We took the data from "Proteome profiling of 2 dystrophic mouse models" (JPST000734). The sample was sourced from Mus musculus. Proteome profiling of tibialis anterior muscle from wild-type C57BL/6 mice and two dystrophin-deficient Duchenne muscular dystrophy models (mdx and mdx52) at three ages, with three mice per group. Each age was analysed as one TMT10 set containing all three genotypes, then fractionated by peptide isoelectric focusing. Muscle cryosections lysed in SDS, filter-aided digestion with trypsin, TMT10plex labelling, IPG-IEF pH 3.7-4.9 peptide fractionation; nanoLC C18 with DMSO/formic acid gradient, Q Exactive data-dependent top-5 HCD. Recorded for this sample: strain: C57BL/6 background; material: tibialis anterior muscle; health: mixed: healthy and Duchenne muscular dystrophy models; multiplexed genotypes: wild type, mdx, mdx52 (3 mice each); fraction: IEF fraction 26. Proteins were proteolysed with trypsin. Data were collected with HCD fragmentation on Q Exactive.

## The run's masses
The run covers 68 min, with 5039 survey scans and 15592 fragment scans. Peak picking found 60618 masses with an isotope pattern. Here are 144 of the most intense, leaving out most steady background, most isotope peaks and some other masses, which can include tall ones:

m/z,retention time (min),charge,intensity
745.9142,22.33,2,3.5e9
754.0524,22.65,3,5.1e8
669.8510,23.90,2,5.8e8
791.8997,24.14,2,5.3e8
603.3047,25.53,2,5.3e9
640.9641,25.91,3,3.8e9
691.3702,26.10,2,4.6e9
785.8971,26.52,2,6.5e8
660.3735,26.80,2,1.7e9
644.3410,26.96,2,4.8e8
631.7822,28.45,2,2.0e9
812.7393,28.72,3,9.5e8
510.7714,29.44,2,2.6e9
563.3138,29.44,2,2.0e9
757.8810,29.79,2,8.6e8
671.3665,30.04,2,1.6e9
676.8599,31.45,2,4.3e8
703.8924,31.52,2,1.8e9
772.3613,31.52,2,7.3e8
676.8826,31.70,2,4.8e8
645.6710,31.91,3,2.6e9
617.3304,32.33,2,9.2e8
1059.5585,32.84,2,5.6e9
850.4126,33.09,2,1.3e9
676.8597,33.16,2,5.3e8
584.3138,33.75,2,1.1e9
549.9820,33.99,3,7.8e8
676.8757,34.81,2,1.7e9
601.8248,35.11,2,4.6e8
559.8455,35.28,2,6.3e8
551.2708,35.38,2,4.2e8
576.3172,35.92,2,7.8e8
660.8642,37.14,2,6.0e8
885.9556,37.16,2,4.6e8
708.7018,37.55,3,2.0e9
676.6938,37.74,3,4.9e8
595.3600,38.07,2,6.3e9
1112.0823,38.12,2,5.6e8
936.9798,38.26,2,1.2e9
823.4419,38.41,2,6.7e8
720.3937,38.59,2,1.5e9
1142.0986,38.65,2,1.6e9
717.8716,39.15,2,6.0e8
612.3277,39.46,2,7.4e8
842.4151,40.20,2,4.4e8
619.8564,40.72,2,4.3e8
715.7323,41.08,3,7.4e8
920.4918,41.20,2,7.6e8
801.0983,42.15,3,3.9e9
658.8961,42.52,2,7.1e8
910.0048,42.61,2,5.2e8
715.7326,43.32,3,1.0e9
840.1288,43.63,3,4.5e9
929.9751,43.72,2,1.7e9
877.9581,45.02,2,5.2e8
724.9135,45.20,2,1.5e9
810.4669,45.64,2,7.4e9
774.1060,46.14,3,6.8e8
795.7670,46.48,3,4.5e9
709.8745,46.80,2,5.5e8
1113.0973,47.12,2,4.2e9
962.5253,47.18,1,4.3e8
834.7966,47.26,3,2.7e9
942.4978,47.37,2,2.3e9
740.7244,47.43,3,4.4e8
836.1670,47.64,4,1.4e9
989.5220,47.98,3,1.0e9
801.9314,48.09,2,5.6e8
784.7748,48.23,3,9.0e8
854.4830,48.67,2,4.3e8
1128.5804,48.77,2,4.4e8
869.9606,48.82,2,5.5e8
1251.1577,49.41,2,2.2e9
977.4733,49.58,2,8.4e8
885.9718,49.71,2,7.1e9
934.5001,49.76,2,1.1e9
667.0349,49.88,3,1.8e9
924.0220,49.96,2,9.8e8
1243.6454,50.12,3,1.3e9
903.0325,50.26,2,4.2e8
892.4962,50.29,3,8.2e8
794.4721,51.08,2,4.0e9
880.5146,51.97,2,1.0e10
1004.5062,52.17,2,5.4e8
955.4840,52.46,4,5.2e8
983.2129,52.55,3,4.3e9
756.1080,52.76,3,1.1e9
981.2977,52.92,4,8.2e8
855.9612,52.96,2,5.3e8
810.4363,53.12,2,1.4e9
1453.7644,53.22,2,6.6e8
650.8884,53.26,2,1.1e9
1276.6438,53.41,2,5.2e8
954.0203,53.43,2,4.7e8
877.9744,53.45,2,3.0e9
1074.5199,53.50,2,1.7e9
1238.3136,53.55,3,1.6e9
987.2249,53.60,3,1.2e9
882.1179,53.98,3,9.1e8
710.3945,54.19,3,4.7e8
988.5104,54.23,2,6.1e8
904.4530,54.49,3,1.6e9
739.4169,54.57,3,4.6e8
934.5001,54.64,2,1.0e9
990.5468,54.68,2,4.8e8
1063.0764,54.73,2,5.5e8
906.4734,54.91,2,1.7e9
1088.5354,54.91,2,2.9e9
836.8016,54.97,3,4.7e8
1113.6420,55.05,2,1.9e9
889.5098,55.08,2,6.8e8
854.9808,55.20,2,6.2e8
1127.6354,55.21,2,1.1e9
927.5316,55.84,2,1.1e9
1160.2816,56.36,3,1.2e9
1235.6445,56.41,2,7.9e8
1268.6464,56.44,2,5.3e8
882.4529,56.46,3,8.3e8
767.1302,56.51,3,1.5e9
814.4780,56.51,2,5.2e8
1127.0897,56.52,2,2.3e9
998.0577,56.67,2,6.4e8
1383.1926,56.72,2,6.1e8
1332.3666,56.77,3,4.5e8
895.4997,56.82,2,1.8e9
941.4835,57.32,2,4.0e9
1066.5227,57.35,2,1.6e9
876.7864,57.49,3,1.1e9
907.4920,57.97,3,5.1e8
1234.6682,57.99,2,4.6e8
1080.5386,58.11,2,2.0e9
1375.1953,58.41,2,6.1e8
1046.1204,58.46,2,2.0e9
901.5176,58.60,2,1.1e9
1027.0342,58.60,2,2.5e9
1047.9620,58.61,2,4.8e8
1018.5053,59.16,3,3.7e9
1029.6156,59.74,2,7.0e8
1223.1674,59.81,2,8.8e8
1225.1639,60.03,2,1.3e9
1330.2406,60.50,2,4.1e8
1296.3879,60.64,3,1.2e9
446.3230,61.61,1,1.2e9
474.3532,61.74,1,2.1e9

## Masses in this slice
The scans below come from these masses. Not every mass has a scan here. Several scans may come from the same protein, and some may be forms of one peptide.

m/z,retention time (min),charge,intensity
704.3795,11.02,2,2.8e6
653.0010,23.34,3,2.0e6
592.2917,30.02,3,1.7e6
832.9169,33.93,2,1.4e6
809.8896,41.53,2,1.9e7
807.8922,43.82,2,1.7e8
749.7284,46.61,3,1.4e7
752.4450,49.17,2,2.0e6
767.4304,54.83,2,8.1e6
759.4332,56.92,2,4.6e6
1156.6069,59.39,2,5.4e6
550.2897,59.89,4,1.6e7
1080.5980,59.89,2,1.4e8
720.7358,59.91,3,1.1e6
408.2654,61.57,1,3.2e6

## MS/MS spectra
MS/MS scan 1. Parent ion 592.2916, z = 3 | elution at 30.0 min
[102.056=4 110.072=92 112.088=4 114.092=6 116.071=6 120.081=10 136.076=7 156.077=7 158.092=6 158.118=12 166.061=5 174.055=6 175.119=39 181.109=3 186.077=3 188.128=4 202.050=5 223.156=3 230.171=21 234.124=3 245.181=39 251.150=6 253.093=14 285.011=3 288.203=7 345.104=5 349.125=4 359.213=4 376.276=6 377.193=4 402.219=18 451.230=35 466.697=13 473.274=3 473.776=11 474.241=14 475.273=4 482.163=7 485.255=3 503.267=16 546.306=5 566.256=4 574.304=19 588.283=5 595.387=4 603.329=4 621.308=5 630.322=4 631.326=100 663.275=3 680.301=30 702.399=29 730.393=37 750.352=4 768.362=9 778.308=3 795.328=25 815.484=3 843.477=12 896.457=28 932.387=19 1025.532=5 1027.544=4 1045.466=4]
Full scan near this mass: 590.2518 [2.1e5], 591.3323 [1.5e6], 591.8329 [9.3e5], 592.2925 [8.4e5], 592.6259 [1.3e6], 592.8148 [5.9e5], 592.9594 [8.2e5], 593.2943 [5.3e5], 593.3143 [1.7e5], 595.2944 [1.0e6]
Assignments:
175.12,y1
451.23,y3
566.26,y4
680.30,y5
795.33,y6
932.39,y7
466.70,y7^2
1045.47,y8
402.22,b2
503.27,b3
574.30,b4
631.33,b5
730.39,b6
843.48,b7
158.09,y1-17
663.28,y5-17
778.31,y6-17
485.26,b3-18
475.27,a3
546.31,a4
603.33,a5
702.40,a6
815.48,a7
223.16,internal IH-28
251.15,internal IH
253.09,internal HD
345.10,internal DND
482.16,internal HDND
102.06,immonium E
110.07,immonium H
112.09,immonium R-17
120.08,immonium F
230.17,tag ion
Call: [+229.1629]-GDTAGVIHDNDFER - 99%
Source protein: Protein phosphatase 1 regulatory subunit 3A (Ppp1r3a, Q99MR9)

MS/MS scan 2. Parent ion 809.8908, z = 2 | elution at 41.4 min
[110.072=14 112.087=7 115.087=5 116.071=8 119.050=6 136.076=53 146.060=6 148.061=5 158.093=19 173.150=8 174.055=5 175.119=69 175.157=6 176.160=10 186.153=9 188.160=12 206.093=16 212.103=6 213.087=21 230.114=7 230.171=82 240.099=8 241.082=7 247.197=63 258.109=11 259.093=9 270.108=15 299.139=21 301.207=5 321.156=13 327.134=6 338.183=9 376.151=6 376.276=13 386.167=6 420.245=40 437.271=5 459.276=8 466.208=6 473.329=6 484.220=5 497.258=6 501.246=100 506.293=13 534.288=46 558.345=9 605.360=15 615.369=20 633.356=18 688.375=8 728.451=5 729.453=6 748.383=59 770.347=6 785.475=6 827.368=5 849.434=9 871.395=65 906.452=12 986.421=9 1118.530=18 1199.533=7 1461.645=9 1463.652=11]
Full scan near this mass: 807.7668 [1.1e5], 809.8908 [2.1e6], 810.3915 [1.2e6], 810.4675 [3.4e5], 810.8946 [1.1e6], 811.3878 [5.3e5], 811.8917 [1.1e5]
Assignments:
175.12,y1
338.18,y2
501.25,y3
770.35,y6
871.40,y7
986.42,y8
1199.53,y10
420.25,b1
534.29,b2
633.36,b3
748.38,b4
849.43,b5
906.45,b6
1118.53,b8
158.09,y1-17
321.16,y2-17
484.22,y3-17
506.29,a2
605.36,a3
213.09,internal PD
270.11,internal GPD
299.14,internal YY-28
327.13,internal YY
376.15,internal PDY
112.09,immonium R-17
136.08,immonium Y
230.17,tag ion
Call: [+229.1629]-W[+3.9949]NVDTGPDYYR - 90%
Source protein: Dual specificity phosphatase 29 (Dusp29, Q8BK84)

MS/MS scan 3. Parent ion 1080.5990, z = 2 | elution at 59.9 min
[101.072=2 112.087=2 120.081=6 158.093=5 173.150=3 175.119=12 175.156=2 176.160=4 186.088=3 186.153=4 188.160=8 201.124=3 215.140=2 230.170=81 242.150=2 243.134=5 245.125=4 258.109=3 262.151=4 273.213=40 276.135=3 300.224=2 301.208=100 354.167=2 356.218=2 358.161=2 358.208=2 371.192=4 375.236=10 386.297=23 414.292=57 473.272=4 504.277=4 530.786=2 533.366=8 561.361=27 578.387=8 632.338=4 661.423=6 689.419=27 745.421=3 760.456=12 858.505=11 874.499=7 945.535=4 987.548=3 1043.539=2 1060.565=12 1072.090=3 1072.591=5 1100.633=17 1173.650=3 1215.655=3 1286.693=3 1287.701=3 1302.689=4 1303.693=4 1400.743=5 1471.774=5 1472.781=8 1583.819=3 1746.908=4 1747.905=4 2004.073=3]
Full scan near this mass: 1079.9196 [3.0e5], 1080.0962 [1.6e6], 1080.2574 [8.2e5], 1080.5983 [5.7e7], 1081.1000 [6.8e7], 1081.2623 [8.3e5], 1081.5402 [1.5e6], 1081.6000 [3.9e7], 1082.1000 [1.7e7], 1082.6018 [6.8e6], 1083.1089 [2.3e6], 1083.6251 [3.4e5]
Assignments:
175.12,y1
262.15,y2
375.24,y3
504.28,y4
632.34,y5
745.42,y6
858.51,y7
987.55,y8
1100.63,y9
1215.66,y10
1286.69,y11
1400.74,y12
1471.77,y13
1746.91,y15
301.21,b1
414.29,b2
561.36,b3
689.42,b4
760.46,b5
874.50,b6
945.54,b7
1060.57,b8
1173.65,b9
1302.69,b10
158.09,y1-17
245.13,y2-17
358.21,y3-17
1043.54,b8-17
273.21,a1
386.30,a2
533.37,a3
661.42,a4
1072.09,precursor-17^2
186.09,internal AN
201.12,internal LS
215.14,internal LE-28
242.15,internal LQ
243.13,internal LE
258.11,internal QE
276.14,internal FQ
356.22,internal LEL
358.16,internal DLE
371.19,internal LQE
101.07,immonium Q
112.09,immonium R-17
120.08,immonium F
230.17,tag ion
1072.59,precursor-17^2 M+1
1287.70,y11 M+1
1303.69,b10 M+1
1472.78,y13 M+1
1747.91,y15 M+1
Call: [+229.1629]-AIFQANADLELLQELSR - 99%
Source protein: Protein phosphatase 1 regulatory subunit 3A (Ppp1r3a, Q99MR9)

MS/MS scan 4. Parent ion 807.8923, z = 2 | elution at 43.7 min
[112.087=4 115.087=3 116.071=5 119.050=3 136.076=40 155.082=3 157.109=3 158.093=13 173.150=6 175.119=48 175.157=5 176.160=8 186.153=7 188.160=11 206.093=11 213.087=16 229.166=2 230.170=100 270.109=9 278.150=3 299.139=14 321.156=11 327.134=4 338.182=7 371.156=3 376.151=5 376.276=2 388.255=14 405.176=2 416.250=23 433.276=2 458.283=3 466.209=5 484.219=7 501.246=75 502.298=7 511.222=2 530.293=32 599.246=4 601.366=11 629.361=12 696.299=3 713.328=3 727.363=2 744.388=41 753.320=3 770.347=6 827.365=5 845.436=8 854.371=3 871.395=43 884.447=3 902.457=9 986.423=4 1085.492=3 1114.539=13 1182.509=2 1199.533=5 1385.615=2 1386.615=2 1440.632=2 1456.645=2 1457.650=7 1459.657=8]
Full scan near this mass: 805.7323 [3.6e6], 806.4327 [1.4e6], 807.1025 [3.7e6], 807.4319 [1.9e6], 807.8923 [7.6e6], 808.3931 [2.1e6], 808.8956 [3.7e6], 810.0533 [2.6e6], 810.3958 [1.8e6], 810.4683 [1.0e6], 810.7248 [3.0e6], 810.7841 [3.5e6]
Relative to scan 2, this peptide measures about 4.00 Da lighter. Shared peaks include scan 2's y1, y2, y3, y6, y7, y8 and y10. Shifted by that mass: scan 2's b1 to 416.25, b2 to 530.29, b3 to 629.36, b4 to 744.39, b5 to 845.44.
Assignments:
175.12,y1
338.18,y2
501.25,y3
713.33,y5
770.35,y6
871.40,y7
986.42,y8
1085.49,y9
1199.53,y10
416.25,b1
530.29,b2
629.36,b3
744.39,b4
845.44,b5
902.46,b6
1114.54,b8
157.11,y1-18
158.09,y1-17
321.16,y2-17
484.22,y3-17
599.25,y4-17
696.30,y5-17
753.32,y6-17
854.37,y7-17
1182.51,y10-17
727.36,b4-17
884.45,b6-18
388.26,a1
502.30,a2
601.37,a3
155.08,internal GP
213.09,internal PD
270.11,internal GPD
299.14,internal YY-28
327.13,internal YY
371.16,internal DTGP
376.15,internal PDY
112.09,immonium R-17
136.08,immonium Y
230.17,tag ion
Call: [+229.1629]-WNVDTGPDYYR - 99%
Source protein: Dual specificity phosphatase 29 (Dusp29, Q8BK84)

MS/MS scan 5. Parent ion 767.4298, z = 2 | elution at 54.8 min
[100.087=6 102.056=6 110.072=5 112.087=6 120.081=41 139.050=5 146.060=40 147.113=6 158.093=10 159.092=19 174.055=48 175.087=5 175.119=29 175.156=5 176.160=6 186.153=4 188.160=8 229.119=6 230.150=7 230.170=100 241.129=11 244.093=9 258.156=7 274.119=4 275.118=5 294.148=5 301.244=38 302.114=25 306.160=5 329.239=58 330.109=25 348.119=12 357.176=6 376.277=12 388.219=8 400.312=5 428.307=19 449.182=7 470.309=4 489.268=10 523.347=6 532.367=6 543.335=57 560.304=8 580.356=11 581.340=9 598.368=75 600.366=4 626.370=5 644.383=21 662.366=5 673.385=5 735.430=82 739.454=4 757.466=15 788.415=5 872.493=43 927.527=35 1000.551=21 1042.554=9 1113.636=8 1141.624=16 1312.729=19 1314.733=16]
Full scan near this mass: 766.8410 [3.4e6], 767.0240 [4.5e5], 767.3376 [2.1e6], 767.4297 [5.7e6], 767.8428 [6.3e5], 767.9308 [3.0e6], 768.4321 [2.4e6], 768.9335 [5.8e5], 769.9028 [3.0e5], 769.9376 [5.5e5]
Assignments:
175.12,y1
662.37,y5
329.24,b1
428.31,b2
543.34,b3
644.38,b4
757.47,b5
872.49,b6
1000.55,b7
1113.64,b8
158.09,y1-17
258.16,y2-64
470.31,y4-64
598.37,y5-64
927.53,y8-64
1042.55,y9-64
1141.62,y10-64
626.37,b4-18
739.45,b5-18
301.24,a1
400.31,a2
735.43,precursor-64^2
357.18,internal IDQ
112.09,immonium R-17
230.17,tag ion
Call: [+229.1629]-VVDTIDQLVM[+15.9949]R - 99%
Source protein: SURP and G-patch domain-containing protein 2 (Sugp2, Q8CH09)

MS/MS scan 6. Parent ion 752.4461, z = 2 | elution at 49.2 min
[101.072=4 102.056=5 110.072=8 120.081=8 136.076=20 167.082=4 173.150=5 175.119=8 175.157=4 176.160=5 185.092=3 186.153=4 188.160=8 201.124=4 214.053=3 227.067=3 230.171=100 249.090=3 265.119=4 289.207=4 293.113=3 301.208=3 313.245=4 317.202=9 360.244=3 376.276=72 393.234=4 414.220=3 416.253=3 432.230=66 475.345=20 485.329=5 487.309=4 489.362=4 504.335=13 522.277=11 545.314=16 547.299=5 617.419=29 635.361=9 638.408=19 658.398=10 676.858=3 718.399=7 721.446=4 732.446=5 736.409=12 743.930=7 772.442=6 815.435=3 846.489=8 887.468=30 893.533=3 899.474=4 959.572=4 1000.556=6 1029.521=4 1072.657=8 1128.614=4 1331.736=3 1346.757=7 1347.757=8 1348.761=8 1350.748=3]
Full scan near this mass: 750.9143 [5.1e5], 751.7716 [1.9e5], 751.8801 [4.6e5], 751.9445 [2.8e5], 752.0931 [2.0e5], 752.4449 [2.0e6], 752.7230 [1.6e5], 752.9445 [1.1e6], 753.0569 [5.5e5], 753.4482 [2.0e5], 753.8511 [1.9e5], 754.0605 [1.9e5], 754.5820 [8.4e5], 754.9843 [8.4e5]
Assignments:
376.28,y1
504.34,y2
617.42,y3
732.45,y4
846.49,y5
959.57,y6
1072.66,y7
317.20,b1
432.23,b2
545.31,b3
658.40,b4
772.44,b5
887.47,b6
1000.56,b7
1128.61,b8
487.31,y2-17
414.22,b2-18
289.21,a1
743.93,precursor-17^2
101.07,immonium Q
230.17,tag ion
Call: [+229.1629]-SDLLNDLQK[+229.1629] - 99%
Source protein: ATP-dependent 6-phosphofructokinase, muscle type (Pfkm, P47857)

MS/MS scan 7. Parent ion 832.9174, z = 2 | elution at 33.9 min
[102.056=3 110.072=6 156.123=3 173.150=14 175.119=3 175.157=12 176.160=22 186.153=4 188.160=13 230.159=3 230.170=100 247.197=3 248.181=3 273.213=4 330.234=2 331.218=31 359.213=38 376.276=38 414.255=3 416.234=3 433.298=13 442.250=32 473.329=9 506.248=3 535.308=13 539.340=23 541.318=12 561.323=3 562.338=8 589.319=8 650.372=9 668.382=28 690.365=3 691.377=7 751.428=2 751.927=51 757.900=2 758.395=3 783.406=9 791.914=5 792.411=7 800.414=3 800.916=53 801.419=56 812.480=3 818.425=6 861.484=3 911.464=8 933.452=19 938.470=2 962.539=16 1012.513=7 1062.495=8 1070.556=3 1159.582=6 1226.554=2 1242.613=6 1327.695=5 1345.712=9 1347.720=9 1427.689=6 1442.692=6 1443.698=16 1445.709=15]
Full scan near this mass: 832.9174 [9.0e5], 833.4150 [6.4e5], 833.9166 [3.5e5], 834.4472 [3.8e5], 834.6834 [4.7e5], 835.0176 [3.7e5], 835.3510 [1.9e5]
Assignments:
376.28,y1
539.34,y2
668.38,y3
783.41,y4
911.46,y5
1012.51,y6
1159.58,y7
359.21,b1
506.25,b2
650.37,y3-18
1242.61,y8-64
442.25,b2-64
589.32,b3-64
690.37,b4-64
818.43,b5-64
933.45,b6-64
1062.50,b7-64
331.22,a1
800.92,precursor-64^2
102.06,immonium E
230.17,tag ion
801.42,precursor-64^2 M+1
Call: [+229.1629]-EM[+15.9949]FTQDEYK[+229.1629] - 99%
Source protein: UPF0489 protein C5orf22 homolog (Q8BGC1)

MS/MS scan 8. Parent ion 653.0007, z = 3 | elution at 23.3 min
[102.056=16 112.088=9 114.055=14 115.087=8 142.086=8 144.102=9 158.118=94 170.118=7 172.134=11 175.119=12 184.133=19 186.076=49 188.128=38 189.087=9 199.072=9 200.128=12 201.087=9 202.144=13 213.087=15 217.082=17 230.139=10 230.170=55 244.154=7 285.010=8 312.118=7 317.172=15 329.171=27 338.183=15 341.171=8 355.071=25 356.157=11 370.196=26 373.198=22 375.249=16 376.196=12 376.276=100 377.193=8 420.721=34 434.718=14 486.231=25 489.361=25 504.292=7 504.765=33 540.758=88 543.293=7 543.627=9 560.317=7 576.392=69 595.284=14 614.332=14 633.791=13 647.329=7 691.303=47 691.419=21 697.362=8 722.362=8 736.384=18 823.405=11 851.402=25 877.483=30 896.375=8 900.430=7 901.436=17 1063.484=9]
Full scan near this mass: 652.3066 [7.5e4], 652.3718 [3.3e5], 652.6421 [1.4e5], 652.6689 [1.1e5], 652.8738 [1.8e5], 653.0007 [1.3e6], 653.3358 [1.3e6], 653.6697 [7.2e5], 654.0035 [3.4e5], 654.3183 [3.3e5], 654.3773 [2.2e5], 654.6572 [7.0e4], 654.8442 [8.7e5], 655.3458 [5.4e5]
Assignments:
376.28,y1
489.36,y2
576.39,y3
691.42,y4
877.48,y6
736.38,y11^2
543.29,y12^3
114.06,b1
201.09,b2
486.23,b4
370.20,b6^2
434.72,b7^2
540.76,b9^2
633.79,b11^2
691.30,b12^2
312.12,b3-18
722.36,b6-17
851.40,b7-17
1063.48,b9-17
647.33,precursor-17^3
189.09,internal SE-28
199.07,internal SE-18
213.09,internal PD
217.08,internal SE
595.28,internal PREPD
102.06,immonium E
112.09,immonium R-17
230.17,tag ion
543.63,y12^3 M+1
Call: [+42.0106]-ASERPREPDGEDSIK[+229.1629] - 99%
Source protein: Selenocysteine insertion sequence-binding protein 2 (Secisbp2, Q3U1C4)

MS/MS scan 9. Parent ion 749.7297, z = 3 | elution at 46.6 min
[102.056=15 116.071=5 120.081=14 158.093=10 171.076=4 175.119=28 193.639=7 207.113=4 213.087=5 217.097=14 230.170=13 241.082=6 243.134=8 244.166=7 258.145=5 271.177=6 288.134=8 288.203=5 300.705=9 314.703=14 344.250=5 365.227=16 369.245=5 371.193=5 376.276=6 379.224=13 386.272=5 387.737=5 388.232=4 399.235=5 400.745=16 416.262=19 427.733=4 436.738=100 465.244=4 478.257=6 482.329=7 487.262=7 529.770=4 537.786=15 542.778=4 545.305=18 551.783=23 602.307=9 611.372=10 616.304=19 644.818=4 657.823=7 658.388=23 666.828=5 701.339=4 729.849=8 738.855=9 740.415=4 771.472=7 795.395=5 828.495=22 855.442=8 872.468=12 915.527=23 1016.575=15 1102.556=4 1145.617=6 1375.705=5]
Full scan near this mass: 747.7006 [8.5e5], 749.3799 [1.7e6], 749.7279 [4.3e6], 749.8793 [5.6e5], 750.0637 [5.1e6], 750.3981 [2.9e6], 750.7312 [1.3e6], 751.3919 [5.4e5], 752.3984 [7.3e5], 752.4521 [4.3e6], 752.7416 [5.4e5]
Assignments:
175.12,y1
288.20,y2
416.26,y3
545.31,y4
658.39,y5
771.47,y6
828.50,y7
915.53,y8
1016.58,y9
1145.62,y10
1375.71,y12
386.27,b1
193.64,b1^2
314.70,b3^2
379.22,b4^2
872.47,b5
436.74,b5^2
487.26,b6^2
1102.56,b7
551.78,b7^2
616.30,b8^2
666.83,b9^2
738.86,b11^2
795.40,b12^2
158.09,y1-17
271.18,y2-17
399.24,y3-17
482.33,b2-17
611.37,b3-17
740.42,b4-17
855.44,b5-17
427.73,b5-18^2
478.26,b6-18^2
542.78,b7-18^2
657.82,b9-18^2
701.34,b10-18^2
729.85,b11-18^2
243.13,internal LE
258.15,internal SGL
371.19,internal LEQ
102.06,immonium E
230.17,tag ion
Call: [+229.1629]-RLEEDTEETSGLLEQLR - 99%
Source protein: Golgin subfamily A member 3 (Golga3, P55937)

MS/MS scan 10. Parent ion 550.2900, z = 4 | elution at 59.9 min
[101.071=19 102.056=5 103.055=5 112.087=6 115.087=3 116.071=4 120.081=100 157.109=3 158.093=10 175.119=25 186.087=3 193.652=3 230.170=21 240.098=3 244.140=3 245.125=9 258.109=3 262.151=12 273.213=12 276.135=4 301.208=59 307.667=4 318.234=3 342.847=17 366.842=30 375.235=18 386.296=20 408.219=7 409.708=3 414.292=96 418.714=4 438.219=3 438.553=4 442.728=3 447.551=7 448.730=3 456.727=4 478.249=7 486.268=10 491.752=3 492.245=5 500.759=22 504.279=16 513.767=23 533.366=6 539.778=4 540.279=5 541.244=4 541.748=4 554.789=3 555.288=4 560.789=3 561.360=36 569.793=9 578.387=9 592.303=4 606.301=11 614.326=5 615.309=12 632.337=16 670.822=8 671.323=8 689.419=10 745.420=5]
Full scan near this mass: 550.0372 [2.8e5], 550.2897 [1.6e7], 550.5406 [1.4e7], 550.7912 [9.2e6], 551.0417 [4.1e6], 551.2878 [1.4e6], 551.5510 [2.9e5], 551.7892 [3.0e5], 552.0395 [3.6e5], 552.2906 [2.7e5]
Relative to scan 3, the neutral mass is about 37.95 Da heavier. The peaks in common include that scan's b3, b4, y1, y2, y3, y4, y5 and y6.
Assignments:
175.12,y1
262.15,y2
375.24,y3
504.28,y4
632.34,y5
745.42,y6
569.79,y9^2
301.21,b1
414.29,b2
561.36,b3
689.42,b4
157.11,y1-18
158.09,y1-17
244.14,y2-18
245.13,y2-17
486.27,y4-18
614.33,y5-18
615.31,y5-17
307.67,y5-18^2
560.79,y9-18^2
273.21,a1
386.30,a2
533.37,a3
186.09,internal AN
240.10,internal QE-18
258.11,internal QE
276.14,internal FQ
101.07,immonium Q
102.06,immonium E
112.09,immonium R-17
120.08,immonium F
230.17,tag ion
Call: [+229.1629]-AIFQANADLELLQELSR plus a calcium ion in place of two protons (+37.947 Da), site not determined - 90%
Source protein: Protein phosphatase 1 regulatory subunit 3A (Ppp1r3a, Q99MR9)

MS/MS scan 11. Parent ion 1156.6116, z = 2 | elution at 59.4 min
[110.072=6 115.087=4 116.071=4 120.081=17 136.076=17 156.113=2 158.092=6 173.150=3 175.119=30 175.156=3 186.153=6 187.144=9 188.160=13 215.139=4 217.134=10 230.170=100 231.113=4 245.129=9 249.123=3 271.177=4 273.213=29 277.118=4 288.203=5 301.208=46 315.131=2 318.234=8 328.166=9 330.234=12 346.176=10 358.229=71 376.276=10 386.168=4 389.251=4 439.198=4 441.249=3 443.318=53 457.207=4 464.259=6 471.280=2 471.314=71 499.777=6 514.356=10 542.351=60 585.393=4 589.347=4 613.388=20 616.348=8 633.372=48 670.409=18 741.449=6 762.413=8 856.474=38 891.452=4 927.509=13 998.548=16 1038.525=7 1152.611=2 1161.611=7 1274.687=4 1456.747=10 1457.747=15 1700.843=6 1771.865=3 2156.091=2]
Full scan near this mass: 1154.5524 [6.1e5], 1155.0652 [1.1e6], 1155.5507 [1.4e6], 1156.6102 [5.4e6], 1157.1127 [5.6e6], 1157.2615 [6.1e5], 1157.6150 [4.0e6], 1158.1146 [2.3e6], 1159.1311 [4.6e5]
Assignments:
175.12,y1
288.20,y2
389.25,y3
633.37,y5
762.41,y6
891.45,y7
1038.53,y8
1456.75,y12
301.21,b1
358.23,b2
471.31,b3
542.35,b4
613.39,b5
670.41,b6
741.45,b7
856.47,b8
927.51,b9
998.55,b10
1161.61,b11
1274.69,b12
158.09,y1-17
271.18,y2-17
616.35,y5-17
273.21,a1
330.23,a2
443.32,a3
514.36,a4
585.39,a5
187.14,internal TI-28
215.14,internal TI
217.13,internal PF-28
231.11,internal FT-18
245.13,internal PF
249.12,internal FT
277.12,internal FE
315.13,internal AGAD
328.17,internal PFT-18
346.18,internal PFT
120.08,immonium F
136.08,immonium Y
230.17,tag ion
1457.75,y12 M+1
Call: [+229.1629]-AGLAAGADAAYIFEEPFTIR - 99%
Source protein: ATP-dependent 6-phosphofructokinase, muscle type (Pfkm, P47857)

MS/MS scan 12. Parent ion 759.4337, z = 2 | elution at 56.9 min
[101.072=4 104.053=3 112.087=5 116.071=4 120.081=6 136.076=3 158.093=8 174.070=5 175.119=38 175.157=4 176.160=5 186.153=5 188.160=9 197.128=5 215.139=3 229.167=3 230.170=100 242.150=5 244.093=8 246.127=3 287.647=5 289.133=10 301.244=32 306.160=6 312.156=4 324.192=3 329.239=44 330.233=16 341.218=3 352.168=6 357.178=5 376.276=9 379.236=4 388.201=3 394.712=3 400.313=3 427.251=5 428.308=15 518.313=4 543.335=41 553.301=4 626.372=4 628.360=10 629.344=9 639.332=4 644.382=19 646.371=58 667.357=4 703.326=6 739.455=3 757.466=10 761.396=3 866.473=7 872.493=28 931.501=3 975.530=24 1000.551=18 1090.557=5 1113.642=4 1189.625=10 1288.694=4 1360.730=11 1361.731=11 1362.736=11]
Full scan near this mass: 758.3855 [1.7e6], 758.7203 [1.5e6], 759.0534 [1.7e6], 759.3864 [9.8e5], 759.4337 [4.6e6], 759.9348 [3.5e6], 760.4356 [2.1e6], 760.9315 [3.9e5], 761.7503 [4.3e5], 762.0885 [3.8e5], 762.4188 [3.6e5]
Compared with scan 5, this peptide measures about 15.99 Da lighter. The peaks in common include scan 5's b2, b3, b4, b5, b6, b7, b8 and y1. Shifted by that mass: that scan's y5 to 646.37.
Assignments:
175.12,y1
306.16,y2
518.31,y4
646.37,y5
761.40,y6
975.53,y8
1090.56,y9
1189.63,y10
329.24,b1
428.31,b2
543.34,b3
644.38,b4
757.47,b5
872.49,b6
1000.55,b7
1113.64,b8
158.09,y1-17
289.13,y2-17
388.20,y3-17
629.34,y5-17
626.37,b4-18
739.46,b5-18
301.24,a1
400.31,a2
197.13,internal TI-18
215.14,internal TI
242.15,internal QL
244.09,internal DQ
341.22,internal QLV
357.18,internal IDQ
101.07,immonium Q
104.05,immonium M
112.09,immonium R-17
230.17,tag ion
Call: [+229.1629]-VVDTIDQLVMR - 99%
Source protein: SURP and G-patch domain-containing protein 2 (Sugp2, Q8CH09)

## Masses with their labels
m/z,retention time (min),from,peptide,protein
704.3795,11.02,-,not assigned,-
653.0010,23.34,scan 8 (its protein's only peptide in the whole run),[+42.0106]-ASERPREPDGEDSIK[+229.1629],Secisbp2 (rests on one peptide)
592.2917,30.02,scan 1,[+229.1629]-GDTAGVIHDNDFER,Ppp1r3a
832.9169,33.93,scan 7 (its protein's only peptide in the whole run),[+229.1629]-EM[+15.9949]FTQDEYK[+229.1629],UPF0489 protein C5orf22 homolog (Q8BGC1) (rests on one peptide)
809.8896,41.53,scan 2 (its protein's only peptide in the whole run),[+229.1629]-W[+3.9949]NVDTGPDYYR,Dusp29 (rests on one peptide)
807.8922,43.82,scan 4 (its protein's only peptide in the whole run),[+229.1629]-WNVDTGPDYYR,Dusp29 (rests on one peptide)
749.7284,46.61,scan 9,[+229.1629]-RLEEDTEETSGLLEQLR,Golga3
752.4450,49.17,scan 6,[+229.1629]-SDLLNDLQK[+229.1629],Pfkm
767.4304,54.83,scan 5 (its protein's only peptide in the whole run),[+229.1629]-VVDTIDQLVM[+15.9949]R,Sugp2 (rests on one peptide)
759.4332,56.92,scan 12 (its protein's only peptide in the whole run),[+229.1629]-VVDTIDQLVMR,Sugp2 (rests on one peptide)
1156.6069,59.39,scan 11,[+229.1629]-AGLAAGADAAYIFEEPFTIR,Pfkm
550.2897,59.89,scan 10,"[+229.1629]-AIFQANADLELLQELSR and a calcium ion in place of two protons (+37.947 Da), position not fixed by the fragments",Ppp1r3a
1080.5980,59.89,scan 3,[+229.1629]-AIFQANADLELLQELSR,Ppp1r3a
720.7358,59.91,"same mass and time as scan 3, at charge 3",[+229.1629]-AIFQANADLELLQELSR,Ppp1r3a
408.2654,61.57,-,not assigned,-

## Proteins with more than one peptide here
- Scans 1, 3 and 10: 2 peptides of Protein phosphatase 1 regulatory subunit 3A (Ppp1r3a, Q99MR9). These scans cover residues 767-780 and 851-867 of its 1089 residues.
- Scans 6 and 11: 2 peptides of ATP-dependent 6-phosphofructokinase, muscle type (Pfkm, P47857). These scans cover residues 133-141 and 584-603 of its 780 residues.